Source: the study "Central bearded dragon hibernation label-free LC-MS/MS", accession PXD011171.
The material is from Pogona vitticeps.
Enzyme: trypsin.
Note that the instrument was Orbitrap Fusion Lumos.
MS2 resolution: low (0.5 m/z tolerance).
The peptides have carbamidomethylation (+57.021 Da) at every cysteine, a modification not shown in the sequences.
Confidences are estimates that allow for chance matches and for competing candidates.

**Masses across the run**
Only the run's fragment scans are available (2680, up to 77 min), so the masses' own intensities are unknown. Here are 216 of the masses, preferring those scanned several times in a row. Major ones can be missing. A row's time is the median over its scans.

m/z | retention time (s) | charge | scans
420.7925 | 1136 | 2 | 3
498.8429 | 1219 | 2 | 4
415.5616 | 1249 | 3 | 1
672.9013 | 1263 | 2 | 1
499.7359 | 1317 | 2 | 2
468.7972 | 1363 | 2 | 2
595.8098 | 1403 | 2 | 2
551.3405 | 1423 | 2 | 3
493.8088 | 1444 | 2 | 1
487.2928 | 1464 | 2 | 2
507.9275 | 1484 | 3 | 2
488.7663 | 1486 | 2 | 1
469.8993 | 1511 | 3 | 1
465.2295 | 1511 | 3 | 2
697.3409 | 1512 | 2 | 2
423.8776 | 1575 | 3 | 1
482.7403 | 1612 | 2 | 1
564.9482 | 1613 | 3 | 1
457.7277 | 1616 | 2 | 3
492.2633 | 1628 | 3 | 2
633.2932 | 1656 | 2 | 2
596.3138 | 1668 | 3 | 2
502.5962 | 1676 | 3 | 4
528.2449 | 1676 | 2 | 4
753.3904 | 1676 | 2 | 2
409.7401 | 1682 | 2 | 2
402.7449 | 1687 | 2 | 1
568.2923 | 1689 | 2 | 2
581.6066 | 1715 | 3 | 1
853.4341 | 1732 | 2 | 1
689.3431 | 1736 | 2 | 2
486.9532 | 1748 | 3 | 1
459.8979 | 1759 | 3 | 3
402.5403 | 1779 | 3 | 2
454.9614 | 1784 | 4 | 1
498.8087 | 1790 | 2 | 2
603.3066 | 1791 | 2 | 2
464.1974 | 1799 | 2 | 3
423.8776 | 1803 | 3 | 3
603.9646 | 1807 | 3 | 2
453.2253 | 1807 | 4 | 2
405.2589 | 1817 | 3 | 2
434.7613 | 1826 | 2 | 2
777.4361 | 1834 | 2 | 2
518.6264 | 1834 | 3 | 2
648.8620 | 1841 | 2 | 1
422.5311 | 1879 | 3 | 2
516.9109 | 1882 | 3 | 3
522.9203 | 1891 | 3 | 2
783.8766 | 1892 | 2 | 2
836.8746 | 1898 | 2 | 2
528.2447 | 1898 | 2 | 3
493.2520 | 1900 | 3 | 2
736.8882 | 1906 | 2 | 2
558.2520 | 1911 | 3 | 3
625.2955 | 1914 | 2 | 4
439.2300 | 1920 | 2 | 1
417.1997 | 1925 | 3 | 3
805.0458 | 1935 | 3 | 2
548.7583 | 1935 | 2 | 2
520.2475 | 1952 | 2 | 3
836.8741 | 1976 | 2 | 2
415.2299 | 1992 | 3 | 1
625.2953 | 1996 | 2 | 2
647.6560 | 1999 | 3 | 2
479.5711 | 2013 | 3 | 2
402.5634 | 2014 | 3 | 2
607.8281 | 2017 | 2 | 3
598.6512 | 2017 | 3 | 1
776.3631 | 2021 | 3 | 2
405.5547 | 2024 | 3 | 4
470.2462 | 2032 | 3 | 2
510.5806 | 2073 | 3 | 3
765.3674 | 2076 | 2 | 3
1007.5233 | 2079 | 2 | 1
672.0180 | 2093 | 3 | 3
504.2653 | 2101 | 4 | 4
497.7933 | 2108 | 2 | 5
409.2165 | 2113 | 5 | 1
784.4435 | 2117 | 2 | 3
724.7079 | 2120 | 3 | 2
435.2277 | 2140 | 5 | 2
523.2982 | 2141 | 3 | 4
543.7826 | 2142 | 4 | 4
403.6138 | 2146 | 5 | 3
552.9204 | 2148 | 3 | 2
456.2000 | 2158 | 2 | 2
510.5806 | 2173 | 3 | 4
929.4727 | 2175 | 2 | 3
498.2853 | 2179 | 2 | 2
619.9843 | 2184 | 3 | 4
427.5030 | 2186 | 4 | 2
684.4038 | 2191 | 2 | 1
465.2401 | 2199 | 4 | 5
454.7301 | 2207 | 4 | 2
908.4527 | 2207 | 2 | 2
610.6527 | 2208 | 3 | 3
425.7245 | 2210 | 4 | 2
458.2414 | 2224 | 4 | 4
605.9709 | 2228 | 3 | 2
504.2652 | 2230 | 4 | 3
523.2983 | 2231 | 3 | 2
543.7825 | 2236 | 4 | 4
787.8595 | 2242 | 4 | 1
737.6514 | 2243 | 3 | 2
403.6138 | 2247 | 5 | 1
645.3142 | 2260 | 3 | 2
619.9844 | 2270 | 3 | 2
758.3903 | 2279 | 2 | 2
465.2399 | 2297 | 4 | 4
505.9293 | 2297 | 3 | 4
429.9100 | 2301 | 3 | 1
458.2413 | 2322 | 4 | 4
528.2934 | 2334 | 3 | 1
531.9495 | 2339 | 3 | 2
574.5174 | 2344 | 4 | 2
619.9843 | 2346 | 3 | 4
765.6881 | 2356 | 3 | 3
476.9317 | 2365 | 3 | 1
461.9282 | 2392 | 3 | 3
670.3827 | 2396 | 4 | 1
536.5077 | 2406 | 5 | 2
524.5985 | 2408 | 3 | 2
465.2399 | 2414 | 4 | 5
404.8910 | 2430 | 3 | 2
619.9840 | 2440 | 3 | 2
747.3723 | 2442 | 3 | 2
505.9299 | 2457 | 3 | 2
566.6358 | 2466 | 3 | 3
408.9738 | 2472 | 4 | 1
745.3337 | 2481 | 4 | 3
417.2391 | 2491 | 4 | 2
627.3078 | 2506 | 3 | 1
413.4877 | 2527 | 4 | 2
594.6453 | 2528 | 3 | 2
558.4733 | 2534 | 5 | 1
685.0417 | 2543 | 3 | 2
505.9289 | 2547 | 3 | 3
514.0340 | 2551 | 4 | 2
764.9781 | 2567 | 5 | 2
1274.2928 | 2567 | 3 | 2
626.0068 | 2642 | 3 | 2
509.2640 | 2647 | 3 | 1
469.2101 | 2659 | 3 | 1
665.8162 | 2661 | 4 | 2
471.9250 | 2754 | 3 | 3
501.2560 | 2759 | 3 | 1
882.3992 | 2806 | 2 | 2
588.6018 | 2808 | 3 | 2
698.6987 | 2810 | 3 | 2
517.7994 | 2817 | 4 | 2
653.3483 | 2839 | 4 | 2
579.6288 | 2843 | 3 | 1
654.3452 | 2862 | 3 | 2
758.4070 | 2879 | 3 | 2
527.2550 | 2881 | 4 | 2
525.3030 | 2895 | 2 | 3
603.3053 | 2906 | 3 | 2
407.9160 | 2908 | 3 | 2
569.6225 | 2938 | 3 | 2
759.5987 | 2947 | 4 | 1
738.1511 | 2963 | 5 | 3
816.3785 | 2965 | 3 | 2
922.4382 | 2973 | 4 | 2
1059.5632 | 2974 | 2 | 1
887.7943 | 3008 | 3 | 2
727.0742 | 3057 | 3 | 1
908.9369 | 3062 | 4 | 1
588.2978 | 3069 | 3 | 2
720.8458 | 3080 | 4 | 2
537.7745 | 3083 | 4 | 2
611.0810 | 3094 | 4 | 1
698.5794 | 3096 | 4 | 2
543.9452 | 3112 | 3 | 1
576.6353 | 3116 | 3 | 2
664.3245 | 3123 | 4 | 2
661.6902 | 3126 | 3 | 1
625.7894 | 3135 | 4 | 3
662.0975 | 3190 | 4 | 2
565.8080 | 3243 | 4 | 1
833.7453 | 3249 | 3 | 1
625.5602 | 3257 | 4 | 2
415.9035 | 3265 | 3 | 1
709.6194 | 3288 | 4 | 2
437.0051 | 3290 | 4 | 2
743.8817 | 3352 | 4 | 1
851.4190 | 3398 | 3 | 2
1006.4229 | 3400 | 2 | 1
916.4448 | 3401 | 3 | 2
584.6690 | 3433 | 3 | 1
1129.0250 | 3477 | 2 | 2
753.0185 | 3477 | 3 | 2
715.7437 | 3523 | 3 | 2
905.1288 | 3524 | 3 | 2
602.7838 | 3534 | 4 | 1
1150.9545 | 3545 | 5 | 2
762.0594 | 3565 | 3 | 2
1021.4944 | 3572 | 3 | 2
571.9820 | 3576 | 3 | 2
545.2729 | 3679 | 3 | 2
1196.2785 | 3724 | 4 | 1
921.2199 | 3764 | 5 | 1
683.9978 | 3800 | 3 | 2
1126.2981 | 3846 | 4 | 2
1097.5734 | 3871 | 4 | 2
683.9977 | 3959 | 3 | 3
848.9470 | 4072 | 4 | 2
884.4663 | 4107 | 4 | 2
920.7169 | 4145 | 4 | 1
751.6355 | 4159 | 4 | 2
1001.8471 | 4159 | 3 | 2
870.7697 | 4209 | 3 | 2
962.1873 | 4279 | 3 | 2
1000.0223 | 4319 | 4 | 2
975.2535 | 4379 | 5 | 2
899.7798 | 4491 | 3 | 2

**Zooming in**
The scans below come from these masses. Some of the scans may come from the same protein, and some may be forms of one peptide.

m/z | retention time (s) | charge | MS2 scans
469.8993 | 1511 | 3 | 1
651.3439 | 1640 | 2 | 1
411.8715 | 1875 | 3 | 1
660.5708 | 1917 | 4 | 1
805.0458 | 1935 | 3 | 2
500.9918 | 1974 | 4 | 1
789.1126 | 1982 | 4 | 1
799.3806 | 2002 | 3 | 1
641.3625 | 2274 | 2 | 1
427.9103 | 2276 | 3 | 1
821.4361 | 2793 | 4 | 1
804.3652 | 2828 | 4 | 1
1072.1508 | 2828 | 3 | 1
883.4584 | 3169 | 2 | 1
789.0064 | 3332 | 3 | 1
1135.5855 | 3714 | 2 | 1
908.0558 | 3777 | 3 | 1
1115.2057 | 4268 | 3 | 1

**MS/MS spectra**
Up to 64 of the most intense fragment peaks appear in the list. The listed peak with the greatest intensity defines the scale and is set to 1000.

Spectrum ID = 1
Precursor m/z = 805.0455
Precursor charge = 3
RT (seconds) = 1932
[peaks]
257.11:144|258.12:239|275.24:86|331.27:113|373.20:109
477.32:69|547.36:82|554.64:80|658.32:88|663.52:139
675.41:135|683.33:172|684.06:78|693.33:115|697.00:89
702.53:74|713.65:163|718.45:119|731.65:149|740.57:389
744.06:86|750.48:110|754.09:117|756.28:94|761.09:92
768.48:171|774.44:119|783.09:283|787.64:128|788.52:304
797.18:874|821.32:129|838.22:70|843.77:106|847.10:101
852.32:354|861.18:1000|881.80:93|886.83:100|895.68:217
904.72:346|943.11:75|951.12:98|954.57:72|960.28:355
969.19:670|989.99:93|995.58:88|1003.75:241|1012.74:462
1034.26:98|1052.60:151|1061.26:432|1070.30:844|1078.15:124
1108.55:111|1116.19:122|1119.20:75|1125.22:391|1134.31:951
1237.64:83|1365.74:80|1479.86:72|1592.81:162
Peak annotations: y_2-H2O 257.11, y_2-NH3 258.12, y_2 275.24, y_3-NH3 373.20, y_4 477.32, b_10^2 554.64, b_6-H2O 663.52, b_12^2 683.33, y_6 693.33, b_13-H2O^2 731.65, b_13^2 740.57, b_7-H2O or b_20-H2O^3 750.48, b_7 768.48, b_14^2 797.18, y_7 821.32, b_15^2 861.18, b_16-H2O^2 895.68, b_16^2 904.72, b_17^2 969.19, b_18-H2O^2 1003.75, b_18^2 1012.74, b_19-H2O^2 1061.26, b_19^2 1070.30, b_10 1108.55, b_20-H2O^2 1125.22, b_20^2 1134.31, b_11 1237.64, b_12 1365.74, b_13 1479.86, b_14 1592.81
Interpretation: SLKSKHSPNEEQNIQSESDQQ
P(correct): 99%
Protein: Protein farnesyltransferase/geranylgeranyltransferase type-1 subunit alpha (FNTA, A0A6J0U8E7)

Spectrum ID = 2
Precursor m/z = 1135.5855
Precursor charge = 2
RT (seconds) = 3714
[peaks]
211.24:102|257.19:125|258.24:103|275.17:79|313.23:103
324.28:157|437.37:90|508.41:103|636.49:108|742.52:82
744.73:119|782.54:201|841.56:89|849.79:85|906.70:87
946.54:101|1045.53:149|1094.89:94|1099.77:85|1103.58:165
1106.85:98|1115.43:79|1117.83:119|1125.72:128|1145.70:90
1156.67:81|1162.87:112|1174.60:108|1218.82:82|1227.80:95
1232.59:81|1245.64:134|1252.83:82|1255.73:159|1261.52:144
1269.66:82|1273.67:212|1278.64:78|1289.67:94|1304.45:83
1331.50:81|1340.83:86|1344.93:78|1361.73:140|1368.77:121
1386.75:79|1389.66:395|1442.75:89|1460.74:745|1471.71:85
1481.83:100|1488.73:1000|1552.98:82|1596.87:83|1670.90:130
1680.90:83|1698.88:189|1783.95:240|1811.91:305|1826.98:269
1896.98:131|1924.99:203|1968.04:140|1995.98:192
Peak annotations: y_2-H2O 257.19, y_2 275.17, b_3 313.23, y_7 782.54, b_8 841.56, b_17^2 906.70, b_10 1103.58, b_12 1261.52, b_13 1389.66, a_14 1460.74, b_14-NH3 1471.71, b_14 1488.73, b_16-H2O 1680.90, b_16 1698.88, a_17 1783.95, b_17 1811.91, y_17 1826.98, a_18 1896.98, b_18 1924.99, a_19 1968.04, b_19 1995.98
Interpretation: TNPMPSGRFDSAQVPLILAQQ
P(correct): 99%
Protein: Alpha-sarcoglycan (SGCA, A0A6J0TQE4)

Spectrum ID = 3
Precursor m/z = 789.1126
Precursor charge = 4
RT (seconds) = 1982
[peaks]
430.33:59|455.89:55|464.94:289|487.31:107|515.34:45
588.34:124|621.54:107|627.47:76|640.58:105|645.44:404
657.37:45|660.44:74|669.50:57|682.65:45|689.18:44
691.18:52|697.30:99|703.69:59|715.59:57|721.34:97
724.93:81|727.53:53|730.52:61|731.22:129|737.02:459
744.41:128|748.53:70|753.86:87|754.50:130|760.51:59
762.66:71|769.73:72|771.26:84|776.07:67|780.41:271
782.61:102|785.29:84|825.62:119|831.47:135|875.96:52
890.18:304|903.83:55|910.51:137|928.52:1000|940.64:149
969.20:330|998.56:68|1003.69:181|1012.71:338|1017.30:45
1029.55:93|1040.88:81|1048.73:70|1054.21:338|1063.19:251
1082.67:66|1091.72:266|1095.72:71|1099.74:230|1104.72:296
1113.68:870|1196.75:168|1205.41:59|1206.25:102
Peak annotations: y_10^2 or b_8-H2O^2 464.94, y_5 487.31, y_11^2 515.34, y_6 588.34, y_7 645.44, y_23^3 737.02, y_8 744.41, b_14^2 782.61, y_9 831.47, b_16^2 890.18, y_10-H2O 910.51, y_10 928.52, b_17^2 940.64, b_18^2 969.20, b_19-H2O^2 1003.69, b_19^2 1012.71, y_11 1029.55, b_20-H2O^2 1054.21, b_20^2 1063.19, y_23^2 or b_21-H2O^2 1104.72, b_21^2 1113.68, b_23-H2O^2 1196.75
Interpretation: SEDNQERSRTGSESSQTGSTTPSVGTGPTGR
P(correct): 99%
Protein: Eukaryotic translation initiation factor 4B (EIF4B, A0A6J0SHE3)

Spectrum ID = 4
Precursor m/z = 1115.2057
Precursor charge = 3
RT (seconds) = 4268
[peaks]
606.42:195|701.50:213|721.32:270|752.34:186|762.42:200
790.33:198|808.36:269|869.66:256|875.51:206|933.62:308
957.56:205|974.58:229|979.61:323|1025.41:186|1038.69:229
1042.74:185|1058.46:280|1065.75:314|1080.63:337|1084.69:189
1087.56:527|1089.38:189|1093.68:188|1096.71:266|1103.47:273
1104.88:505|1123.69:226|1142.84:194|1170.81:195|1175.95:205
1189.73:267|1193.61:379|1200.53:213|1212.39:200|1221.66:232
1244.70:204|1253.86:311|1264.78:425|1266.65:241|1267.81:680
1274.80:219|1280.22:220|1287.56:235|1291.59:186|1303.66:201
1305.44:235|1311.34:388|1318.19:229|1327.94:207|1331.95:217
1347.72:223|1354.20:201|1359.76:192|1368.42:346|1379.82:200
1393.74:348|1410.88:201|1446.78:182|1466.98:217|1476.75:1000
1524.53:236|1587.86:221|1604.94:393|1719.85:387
Peak annotations: y_6 762.42, y_7 875.51, y_8-NH3 957.56, y_8 974.58, y_18^2 1065.75, y_9 1103.47, y_20^2 1170.81, y_10 1266.65, y_22^2 1267.81, b_23^2 1291.59, y_23^2 1311.34, b_13 or y_24^2 1368.42, y_11 1379.82, b_26-H2O^2 1446.78, y_12 1476.75, y_13-NH3 1587.86, y_13 1604.94, y_14 1719.85
Interpretation: MYPTDDSPPLPPGQKDQPLYEVIQEAMQR
P(correct): 99%
Protein: Glycogen debranching enzyme (AGL, A0A6J0UQ06)

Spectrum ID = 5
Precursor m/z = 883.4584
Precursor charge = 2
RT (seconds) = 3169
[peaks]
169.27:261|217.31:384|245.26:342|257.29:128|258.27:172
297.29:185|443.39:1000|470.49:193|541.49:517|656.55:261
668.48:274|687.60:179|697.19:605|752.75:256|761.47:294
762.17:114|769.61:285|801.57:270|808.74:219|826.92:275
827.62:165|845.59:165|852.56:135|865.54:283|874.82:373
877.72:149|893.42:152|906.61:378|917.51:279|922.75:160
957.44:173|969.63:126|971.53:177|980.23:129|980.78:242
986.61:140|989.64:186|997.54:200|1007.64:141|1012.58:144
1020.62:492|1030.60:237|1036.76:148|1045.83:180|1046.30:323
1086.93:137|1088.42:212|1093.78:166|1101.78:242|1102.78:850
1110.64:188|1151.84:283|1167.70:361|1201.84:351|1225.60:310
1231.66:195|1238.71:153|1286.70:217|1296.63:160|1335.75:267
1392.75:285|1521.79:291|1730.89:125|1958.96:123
Peak annotations: a_2 217.31, b_2 245.26, y_2-NH3 257.29, y_4 470.49, y_5 541.49, y_6 656.55, y_12^2 668.48, y_13^2 697.19, y_14^2 761.47, y_7 769.61, y_15^2 826.92, precursor-H2O^2 874.82, y_8 906.61, b_9 997.54, y_9 1020.62, b_10 1110.64, y_10 1167.70, b_11 1225.60, y_11 1238.71, b_12 1296.63, y_12 1335.75, y_13 1392.75, y_14 1521.79
Interpretation: IMEGPAFNHLDAPVVR
P(correct): 99%
Protein: Pyruvate dehydrogenase E1 component subunit beta (PDHB, A0A6J0TU79)

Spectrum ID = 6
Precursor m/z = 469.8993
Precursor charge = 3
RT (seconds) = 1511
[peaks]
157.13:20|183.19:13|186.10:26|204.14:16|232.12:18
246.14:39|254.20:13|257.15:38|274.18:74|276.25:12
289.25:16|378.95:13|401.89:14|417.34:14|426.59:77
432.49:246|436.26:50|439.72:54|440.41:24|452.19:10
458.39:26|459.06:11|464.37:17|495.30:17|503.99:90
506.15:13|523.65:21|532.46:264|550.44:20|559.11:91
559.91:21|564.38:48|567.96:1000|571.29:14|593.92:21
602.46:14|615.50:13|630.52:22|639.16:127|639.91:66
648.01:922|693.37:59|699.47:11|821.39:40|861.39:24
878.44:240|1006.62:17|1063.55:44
Peak annotations: y_1-H2O 157.13, a_2 246.14, b_2 274.18, y_11^3 432.49, y_3 436.26, y_7^2 439.72, y_8^2 503.99, y_9^2 532.46, y_10-H2O^2 559.11, y_4 564.38, y_10^2 567.96, y_11-H2O^2 or y_11-NH3^2 639.16, y_11^2 648.01, y_5 693.37, y_6 821.39, y_7-NH3 861.39, y_7 878.44, y_9 1063.55
Interpretation: LCAGKGQEKCTR
P(correct): 99%
Protein: Serotransferrin (TF, A0A6J0T3Z2)

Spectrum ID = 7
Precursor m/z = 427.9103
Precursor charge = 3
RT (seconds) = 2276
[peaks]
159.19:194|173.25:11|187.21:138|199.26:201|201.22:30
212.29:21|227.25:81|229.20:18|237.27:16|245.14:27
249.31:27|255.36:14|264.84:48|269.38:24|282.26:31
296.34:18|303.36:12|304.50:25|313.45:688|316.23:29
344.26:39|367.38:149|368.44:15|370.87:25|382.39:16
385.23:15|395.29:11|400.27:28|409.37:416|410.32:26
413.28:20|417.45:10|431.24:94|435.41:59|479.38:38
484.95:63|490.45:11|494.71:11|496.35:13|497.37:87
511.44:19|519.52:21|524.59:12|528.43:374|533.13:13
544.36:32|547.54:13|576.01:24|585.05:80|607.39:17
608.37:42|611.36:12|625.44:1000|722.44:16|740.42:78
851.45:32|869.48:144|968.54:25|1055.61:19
Peak annotations: a_2 199.26, b_2 227.25, y_4^2 264.84, y_5^2 313.45, y_6^2 370.87, y_3 431.24, y_7^2 435.41, y_8^2 484.95, y_4 or y_9^2 528.43, y_10-H2O^2 576.01, y_10^2 585.05, y_5-NH3 608.37, y_5 625.44, y_6 740.42, b_8 851.45, y_7 869.48, y_8 968.54, y_9 1055.61
Interpretation: ILSVEDPPQRK
P(correct): 99%
Protein: Electron transfer flavoprotein subunit beta (ETFB, A0ABM5ET46)

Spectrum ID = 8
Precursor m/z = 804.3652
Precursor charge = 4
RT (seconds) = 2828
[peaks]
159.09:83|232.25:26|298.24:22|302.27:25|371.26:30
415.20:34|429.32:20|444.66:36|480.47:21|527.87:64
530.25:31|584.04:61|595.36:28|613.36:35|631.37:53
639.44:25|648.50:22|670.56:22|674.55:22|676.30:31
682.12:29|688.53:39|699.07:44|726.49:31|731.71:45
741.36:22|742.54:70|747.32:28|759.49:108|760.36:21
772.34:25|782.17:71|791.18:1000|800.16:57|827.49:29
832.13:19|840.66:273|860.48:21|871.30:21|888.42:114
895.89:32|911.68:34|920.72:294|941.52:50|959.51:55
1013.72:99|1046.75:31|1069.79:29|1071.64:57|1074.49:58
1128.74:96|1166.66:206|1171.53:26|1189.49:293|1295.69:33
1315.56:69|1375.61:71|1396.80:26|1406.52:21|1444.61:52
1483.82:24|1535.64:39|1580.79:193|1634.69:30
Peak annotations: imm W 159.09, b_3 429.32, b_4 530.25, y_10^2 584.04, b_10^2 595.36, b_5-H2O 613.36, b_5 631.37, y_5 639.44, y_11^2 648.50, y_12^2 699.07, y_6 726.49, b_6-H2O 741.36, y_13^2 742.54, b_6 or b_12-H2O^2 759.49, y_14^2 791.18, y_7 827.49, y_15^2 840.66, a_7 860.48, b_7-NH3 871.30, b_7 888.42, y_16^2 920.72, y_8 941.52, b_8 959.51, y_17^2 1013.72, b_9 1074.49, y_19^2 or b_19-H2O^2 1128.74, y_10 1166.66, b_10-H2O 1171.53, b_10 1189.49, y_11 1295.69, b_11 1375.61, y_12 1396.80, y_13 1483.82, b_12 1535.64, y_14 1580.79, b_13 1634.69
Interpretation: HYQTTQEADDWCVPSTEPKNTSTYRVT
P(correct): 99%
Protein: Protein-serine/threonine kinase (PDK2, A0A6J0TU42)

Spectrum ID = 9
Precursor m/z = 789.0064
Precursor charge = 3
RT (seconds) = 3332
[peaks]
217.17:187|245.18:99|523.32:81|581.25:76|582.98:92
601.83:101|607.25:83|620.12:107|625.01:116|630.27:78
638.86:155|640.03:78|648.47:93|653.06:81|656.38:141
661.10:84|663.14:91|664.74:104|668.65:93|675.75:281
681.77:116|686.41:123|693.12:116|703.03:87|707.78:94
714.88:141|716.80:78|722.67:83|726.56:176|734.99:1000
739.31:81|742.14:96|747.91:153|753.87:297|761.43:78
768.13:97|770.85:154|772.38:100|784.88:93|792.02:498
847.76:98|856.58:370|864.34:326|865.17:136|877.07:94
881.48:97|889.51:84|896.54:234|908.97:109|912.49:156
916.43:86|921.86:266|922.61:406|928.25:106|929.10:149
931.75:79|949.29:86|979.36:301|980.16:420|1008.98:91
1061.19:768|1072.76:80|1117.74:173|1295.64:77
Peak annotations: a_2 217.17, b_2 245.18, b_4 523.32, y_11^2 686.41, y_17^3 707.78, y_12^2 734.99, y_13^2 792.02, y_14^2 856.58, y_7-NH3 912.49, y_15^2 921.86, y_16^2 979.36, y_17^2 1061.19, y_18^2 1117.74
Interpretation: MLYDMENPPSEEYFGRCAR
P(correct): 99%
Protein: Lipoma-preferred partner isoform X1 (LPP, A0ABM5G4A4)

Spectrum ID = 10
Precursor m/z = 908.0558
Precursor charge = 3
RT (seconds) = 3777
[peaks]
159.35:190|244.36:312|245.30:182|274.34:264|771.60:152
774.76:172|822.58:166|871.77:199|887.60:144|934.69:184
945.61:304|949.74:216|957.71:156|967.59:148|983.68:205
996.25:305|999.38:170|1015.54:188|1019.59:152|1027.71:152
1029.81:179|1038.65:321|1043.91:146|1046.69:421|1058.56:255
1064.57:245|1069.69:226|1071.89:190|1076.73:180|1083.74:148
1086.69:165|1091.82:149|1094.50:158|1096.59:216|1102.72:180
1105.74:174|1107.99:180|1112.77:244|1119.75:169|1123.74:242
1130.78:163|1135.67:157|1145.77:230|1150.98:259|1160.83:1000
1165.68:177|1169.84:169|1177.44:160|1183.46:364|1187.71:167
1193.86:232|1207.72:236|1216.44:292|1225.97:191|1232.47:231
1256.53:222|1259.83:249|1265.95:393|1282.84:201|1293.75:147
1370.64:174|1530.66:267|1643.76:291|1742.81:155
Peak annotations: b_3 274.34, y_12^2 822.58, y_13^2 871.77, y_14^2 945.61, y_7 967.59, y_15^2 996.25, y_16^2 1046.69, y_18^2 1160.83, y_9 1256.53, y_20^2 1282.84, y_10 1370.64, y_11 1530.66, y_12 1643.76, y_13 1742.81
Interpretation: SADEPMTTFVLCNECGNRWKFC
P(correct): 99%
Protein: Transcription elongation factor (TCEA3, A0ABM5ERP4)

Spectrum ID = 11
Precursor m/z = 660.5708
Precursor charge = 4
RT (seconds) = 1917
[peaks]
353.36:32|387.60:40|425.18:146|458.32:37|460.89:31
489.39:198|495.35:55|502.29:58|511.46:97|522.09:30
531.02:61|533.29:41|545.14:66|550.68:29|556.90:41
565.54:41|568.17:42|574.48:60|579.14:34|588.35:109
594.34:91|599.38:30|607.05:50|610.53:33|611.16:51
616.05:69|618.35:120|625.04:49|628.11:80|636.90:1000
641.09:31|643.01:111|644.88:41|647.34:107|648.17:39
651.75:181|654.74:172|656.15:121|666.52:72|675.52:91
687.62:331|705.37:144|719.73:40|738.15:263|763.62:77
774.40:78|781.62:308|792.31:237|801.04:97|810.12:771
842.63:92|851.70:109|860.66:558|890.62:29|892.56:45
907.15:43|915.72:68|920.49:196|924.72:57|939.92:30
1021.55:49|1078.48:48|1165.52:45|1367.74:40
Peak annotations: b_7^2 353.36, y_13^3 425.18, b_9^2 460.89, b_5 489.39, y_10^2 495.35, b_10^2 511.46, y_12^2 588.35, b_6 618.35, y_13-H2O^2 628.11, y_13^2 636.90, precursor-H2O^4 656.15, b_14-H2O^2 675.52, y_14^2 687.62, b_7 705.37, y_15^2 738.15, y_16^2 781.62, b_8 792.31, y_17-H2O^2 801.04, y_17^2 810.12, y_26^3 or y_18-H2O^2 851.70, y_18^2 860.66, b_9 920.49, b_10 1021.55, b_11 1078.48, b_12 1165.52, b_14 1367.74
Interpretation: SRTGSESSQTGSTTPSVGTGPTGRTSR
P(correct): 99%
Protein: Eukaryotic translation initiation factor 4B (EIF4B, A0A6J0SHE3)

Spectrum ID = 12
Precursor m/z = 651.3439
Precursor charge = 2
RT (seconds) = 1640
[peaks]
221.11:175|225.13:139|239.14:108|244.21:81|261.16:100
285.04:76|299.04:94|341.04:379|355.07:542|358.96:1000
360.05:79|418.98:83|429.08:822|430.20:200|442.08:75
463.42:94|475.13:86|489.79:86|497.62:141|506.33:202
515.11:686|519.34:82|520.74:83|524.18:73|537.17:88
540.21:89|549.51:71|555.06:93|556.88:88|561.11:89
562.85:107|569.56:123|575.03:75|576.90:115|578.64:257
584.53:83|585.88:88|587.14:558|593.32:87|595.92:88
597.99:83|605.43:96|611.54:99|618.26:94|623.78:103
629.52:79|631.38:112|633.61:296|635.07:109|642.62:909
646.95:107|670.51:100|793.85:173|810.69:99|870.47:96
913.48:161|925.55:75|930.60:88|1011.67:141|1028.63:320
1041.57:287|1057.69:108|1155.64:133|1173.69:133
Peak annotations: y_2-NH3 244.21, y_2 261.16, y_9^2 or b_6 515.11, y_5 631.38, precursor-H2O^2 642.62, b_9 913.48, y_9 1028.63, b_10 1041.57, b_11 1155.64
Interpretation: GSEPGSRIEKNK
P(correct): 98%
Protein: Serotransferrin (TF, A0A6J0T3Z2)

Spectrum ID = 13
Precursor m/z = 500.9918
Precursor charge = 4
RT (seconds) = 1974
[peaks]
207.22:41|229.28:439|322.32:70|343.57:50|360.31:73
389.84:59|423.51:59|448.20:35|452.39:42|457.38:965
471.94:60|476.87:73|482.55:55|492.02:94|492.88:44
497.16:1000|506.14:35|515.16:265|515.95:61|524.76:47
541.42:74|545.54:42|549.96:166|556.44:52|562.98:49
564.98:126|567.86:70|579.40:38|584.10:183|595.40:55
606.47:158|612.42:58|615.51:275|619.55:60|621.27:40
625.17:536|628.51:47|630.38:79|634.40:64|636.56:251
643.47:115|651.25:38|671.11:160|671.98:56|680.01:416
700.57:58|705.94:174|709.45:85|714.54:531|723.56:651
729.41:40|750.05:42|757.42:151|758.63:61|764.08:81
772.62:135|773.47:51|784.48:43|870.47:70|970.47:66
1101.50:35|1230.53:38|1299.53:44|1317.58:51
Peak annotations: y_4^2 229.28, y_6^2 322.32, y_3 360.31, y_8^2 452.39, y_4 457.38, y_10^2 545.54, b_10^2 549.96, y_5 556.44, b_11^2 615.51, y_17^3 625.17, y_6 643.47, b_12-H2O^2 671.11, b_12^2 680.01, b_6 700.57, b_13-H2O^2 714.54, b_13^2 723.56, y_13^2 729.41, b_14-H2O^2 764.08, y_7 772.62, y_7 isotope 773.47
Interpretation: KGDENRPDGEMESVPKGR
P(correct): 99%
Protein: Eukaryotic translation initiation factor 4B (EIF4B, A0A6J0SHE3)

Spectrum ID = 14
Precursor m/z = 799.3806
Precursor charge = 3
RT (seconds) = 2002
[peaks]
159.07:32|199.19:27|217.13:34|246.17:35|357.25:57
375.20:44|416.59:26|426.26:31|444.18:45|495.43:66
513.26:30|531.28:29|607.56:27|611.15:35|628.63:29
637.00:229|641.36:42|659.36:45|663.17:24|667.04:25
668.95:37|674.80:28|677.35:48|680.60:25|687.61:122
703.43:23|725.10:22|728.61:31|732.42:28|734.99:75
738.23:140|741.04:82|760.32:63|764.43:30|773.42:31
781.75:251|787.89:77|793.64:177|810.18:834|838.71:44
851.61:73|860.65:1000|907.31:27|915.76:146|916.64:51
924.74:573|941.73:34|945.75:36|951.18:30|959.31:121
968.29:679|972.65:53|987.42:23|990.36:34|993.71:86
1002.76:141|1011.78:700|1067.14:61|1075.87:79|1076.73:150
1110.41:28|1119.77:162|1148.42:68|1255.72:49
Compared with scan 11, this peptide measures about 243.13 Da lighter. Recurring here: that scan's y_13^2, y_14^2, y_15^2, y_16^2 and y_17^2. Shifted by that mass: scan 11's b_5 to 246.17 (b_3 here), b_6 to 375.20 (b_4 here).
Peak annotations: b_2 159.07, b_3 246.17, b_4 375.20, b_5-H2O 444.18, b_6-H2O 531.28, y_13^2 637.00, y_14^2 687.61, y_15^2 738.23, y_23-H2O^3 or y_23-NH3^3 741.04, y_16^2 781.75, precursor-H2O^3 793.64, y_17^2 810.18, y_18^2 or b_19^2 860.65, y_19^2 924.74, y_20-H2O^2 or y_20-NH3^2 959.31, y_20^2 968.29, y_21-H2O^2 1002.76, y_21^2 1011.78, y_23^2 1119.77
Interpretation: TGSESSQTGSTTPSVGTGPTGRTSR
P(correct): 99%
Protein: Eukaryotic translation initiation factor 4B (EIF4B, A0A6J0SHE3)

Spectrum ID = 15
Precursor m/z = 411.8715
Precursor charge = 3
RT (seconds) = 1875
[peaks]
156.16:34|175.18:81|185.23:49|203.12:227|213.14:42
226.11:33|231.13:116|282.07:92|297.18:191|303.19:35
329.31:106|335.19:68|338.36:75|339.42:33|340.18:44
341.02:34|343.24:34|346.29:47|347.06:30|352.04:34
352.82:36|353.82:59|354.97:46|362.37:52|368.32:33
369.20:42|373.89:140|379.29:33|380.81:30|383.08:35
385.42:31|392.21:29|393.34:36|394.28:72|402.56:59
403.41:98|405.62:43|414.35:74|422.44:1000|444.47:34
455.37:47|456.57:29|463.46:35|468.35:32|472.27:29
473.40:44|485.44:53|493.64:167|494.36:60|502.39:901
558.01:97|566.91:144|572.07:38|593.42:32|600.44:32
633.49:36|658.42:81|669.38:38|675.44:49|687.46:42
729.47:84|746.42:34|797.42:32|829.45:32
Peak annotations: y_1 175.18, a_2 203.12, b_2 231.13, y_8^3 297.18, b_3 346.29, b_8^2 422.44, y_9-H2O^2 or y_9-NH3^2 493.64, y_9^2 or b_5 502.39, y_5-NH3 658.42, y_5 675.44, b_7 687.46
Interpretation: MVDVGGQRSER
P(correct): 75%
Protein: Guanine nucleotide-binding protein subunit alpha-13 (GNA13, A0A6J0UV66), if the peptide is right

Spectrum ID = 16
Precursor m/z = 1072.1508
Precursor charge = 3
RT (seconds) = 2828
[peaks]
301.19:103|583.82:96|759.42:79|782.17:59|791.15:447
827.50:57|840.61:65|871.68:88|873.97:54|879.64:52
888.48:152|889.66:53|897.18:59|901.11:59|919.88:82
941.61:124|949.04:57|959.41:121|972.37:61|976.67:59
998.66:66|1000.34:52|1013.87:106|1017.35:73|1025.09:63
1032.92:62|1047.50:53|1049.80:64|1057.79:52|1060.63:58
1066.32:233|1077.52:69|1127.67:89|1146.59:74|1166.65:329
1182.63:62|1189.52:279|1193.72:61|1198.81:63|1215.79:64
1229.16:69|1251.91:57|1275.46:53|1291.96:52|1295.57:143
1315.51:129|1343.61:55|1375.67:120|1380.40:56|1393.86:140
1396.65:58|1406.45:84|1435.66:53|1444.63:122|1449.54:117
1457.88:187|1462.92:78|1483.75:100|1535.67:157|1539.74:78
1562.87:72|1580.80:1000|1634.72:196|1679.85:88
The same neutral mass as scan 8, in a different charge state and at about the same time. Recurring here: scan 8's y_10^2, y_11, y_12, y_13, y_14, y_14^2, y_15^2 and y_17^2.
Peak annotations: b_2 301.19, y_10^2 583.82, b_6 759.42, y_14^2 791.15, y_7 827.50, y_15^2 840.61, b_7 888.48, b_7 isotope 889.66, b_15-H2O^2 901.11, y_8 941.61, b_8 959.41, y_17^2 1013.87, b_17^2 1025.09, precursor-H2O^3 1066.32, y_10 1166.65, b_10 1189.52, y_11 1295.57, y_23^2 1343.61, b_11 1375.67, y_24^2 1393.86, y_12 1396.65, y_25^2 1457.88, y_13 1483.75, b_12 1535.67, y_14-H2O 1562.87, y_14 1580.80, b_13 1634.72, y_15 1679.85
Interpretation: HYQTTQEADDWCVPSTEPKNTSTYRVT
P(correct): 99%
Protein: Protein-serine/threonine kinase (PDK2, A0A6J0TU42)

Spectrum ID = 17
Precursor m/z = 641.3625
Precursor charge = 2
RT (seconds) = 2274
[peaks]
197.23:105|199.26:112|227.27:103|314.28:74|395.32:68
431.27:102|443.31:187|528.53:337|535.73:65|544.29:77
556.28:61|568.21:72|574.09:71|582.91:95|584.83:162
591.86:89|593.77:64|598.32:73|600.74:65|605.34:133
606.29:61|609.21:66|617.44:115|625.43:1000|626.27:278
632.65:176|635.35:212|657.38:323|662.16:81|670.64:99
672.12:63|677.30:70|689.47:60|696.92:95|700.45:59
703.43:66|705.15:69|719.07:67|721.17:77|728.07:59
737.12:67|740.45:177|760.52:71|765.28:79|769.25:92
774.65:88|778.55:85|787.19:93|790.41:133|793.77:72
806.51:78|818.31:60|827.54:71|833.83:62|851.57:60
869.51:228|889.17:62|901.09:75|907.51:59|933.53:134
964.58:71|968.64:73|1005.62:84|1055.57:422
Same neutral mass as scan 7, in a different charge state and at about the same time. Shared peaks include scan 7's b_2, y_3, y_5, y_6, y_7, y_8, y_9 and y_10^2.
Peak annotations: a_2 199.26, b_2 227.27, b_3 314.28, b_4-H2O 395.32, y_3 431.27, y_9^2 or y_4 528.53, y_10^2 584.83, y_5 625.43, y_5 isotope 626.27, precursor-H2O^2 632.65, b_6 657.38, y_6 740.45, y_7 869.51, y_8 968.64, y_9 1055.57
Interpretation: ILSVEDPPQRK
P(correct): 99%
Protein: Electron transfer flavoprotein subunit beta (ETFB, A0ABM5ET46)

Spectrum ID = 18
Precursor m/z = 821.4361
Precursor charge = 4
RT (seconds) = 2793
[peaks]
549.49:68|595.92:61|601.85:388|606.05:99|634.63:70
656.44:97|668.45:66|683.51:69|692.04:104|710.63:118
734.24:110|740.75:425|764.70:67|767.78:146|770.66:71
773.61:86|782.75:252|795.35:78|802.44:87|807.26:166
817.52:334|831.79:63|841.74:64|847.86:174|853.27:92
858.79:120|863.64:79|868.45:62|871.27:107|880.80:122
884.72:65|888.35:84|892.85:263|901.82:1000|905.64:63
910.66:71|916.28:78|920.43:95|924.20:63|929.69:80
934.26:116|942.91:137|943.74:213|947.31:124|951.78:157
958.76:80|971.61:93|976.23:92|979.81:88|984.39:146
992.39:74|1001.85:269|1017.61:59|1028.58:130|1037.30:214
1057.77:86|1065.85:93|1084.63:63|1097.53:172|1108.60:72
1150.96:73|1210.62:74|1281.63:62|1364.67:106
Peak annotations: b_10^2 606.05, b_12^2 or y_19^3 692.04, y_21^3 767.78, a_7 795.35, y_14^2 802.44, y_15^2 853.27, y_23^3 858.79, y_16^2 or y_24^3 901.82, y_25^3 947.31, y_18^2 1001.85, y_19^2 1037.30, y_20-H2O^2 1084.63, b_9 1097.53, y_21^2 1150.96, b_10 1210.62, b_11 1281.63, b_12-H2O 1364.67
Interpretation: SIQDHEICNLATVPTHGVVTRPERAQVVR
P(correct): 90%
Protein: Serotransferrin (TF, A0A6J0T3Z2)

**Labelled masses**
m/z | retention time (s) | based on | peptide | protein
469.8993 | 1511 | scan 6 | LCAGKGQEKCTR | Serotransferrin (A0A6J0T3Z2)
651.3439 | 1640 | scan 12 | GSEPGSRIEKNK | Serotransferrin (A0A6J0T3Z2)
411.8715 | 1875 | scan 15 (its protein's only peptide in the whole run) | MVDVGGQRSER (uncertain) | GNA13, if the peptide is right (rests on one peptide)
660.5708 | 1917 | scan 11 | SRTGSESSQTGSTTPSVGTGPTGRTSR | EIF4B
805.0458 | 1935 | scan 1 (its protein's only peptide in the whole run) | SLKSKHSPNEEQNIQSESDQQ | FNTA (rests on one peptide)
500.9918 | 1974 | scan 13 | KGDENRPDGEMESVPKGR | EIF4B
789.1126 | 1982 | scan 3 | SEDNQERSRTGSESSQTGSTTPSVGTGPTGR | EIF4B
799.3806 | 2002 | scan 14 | TGSESSQTGSTTPSVGTGPTGRTSR | EIF4B
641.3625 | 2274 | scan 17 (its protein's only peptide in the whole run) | ILSVEDPPQRK | ETFB (rests on one peptide)
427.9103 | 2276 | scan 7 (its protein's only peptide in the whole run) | ILSVEDPPQRK | ETFB (rests on one peptide)
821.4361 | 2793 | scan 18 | SIQDHEICNLATVPTHGVVTRPERAQVVR | Serotransferrin (A0A6J0T3Z2)
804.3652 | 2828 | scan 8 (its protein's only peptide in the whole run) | HYQTTQEADDWCVPSTEPKNTSTYRVT | PDK2 (rests on one peptide)
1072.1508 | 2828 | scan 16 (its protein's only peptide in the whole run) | HYQTTQEADDWCVPSTEPKNTSTYRVT | PDK2 (rests on one peptide)
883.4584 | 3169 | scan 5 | IMEGPAFNHLDAPVVR | PDHB
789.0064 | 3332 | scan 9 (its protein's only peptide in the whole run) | MLYDMENPPSEEYFGRCAR | LPP (rests on one peptide)
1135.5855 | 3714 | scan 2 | TNPMPSGRFDSAQVPLILAQQ | SGCA
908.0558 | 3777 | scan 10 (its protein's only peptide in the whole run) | SADEPMTTFVLCNECGNRWKFC | TCEA3 (rests on one peptide)
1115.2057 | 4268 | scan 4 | MYPTDDSPPLPPGQKDQPLYEVIQEAMQR | AGL

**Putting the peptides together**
- Scans 3, 11, 13 and 14: 4 peptides of Eukaryotic translation initiation factor 4B (EIF4B, A0A6J0SHE3). These scans cover residues 410-443 and 536-553 of its 624 residues.
- Scans 6, 12 and 18: 3 peptides of Serotransferrin (TF, A0A6J0T3Z2). These scans cover residues 187-198, 518-529 and 593-621 of its 702 residues.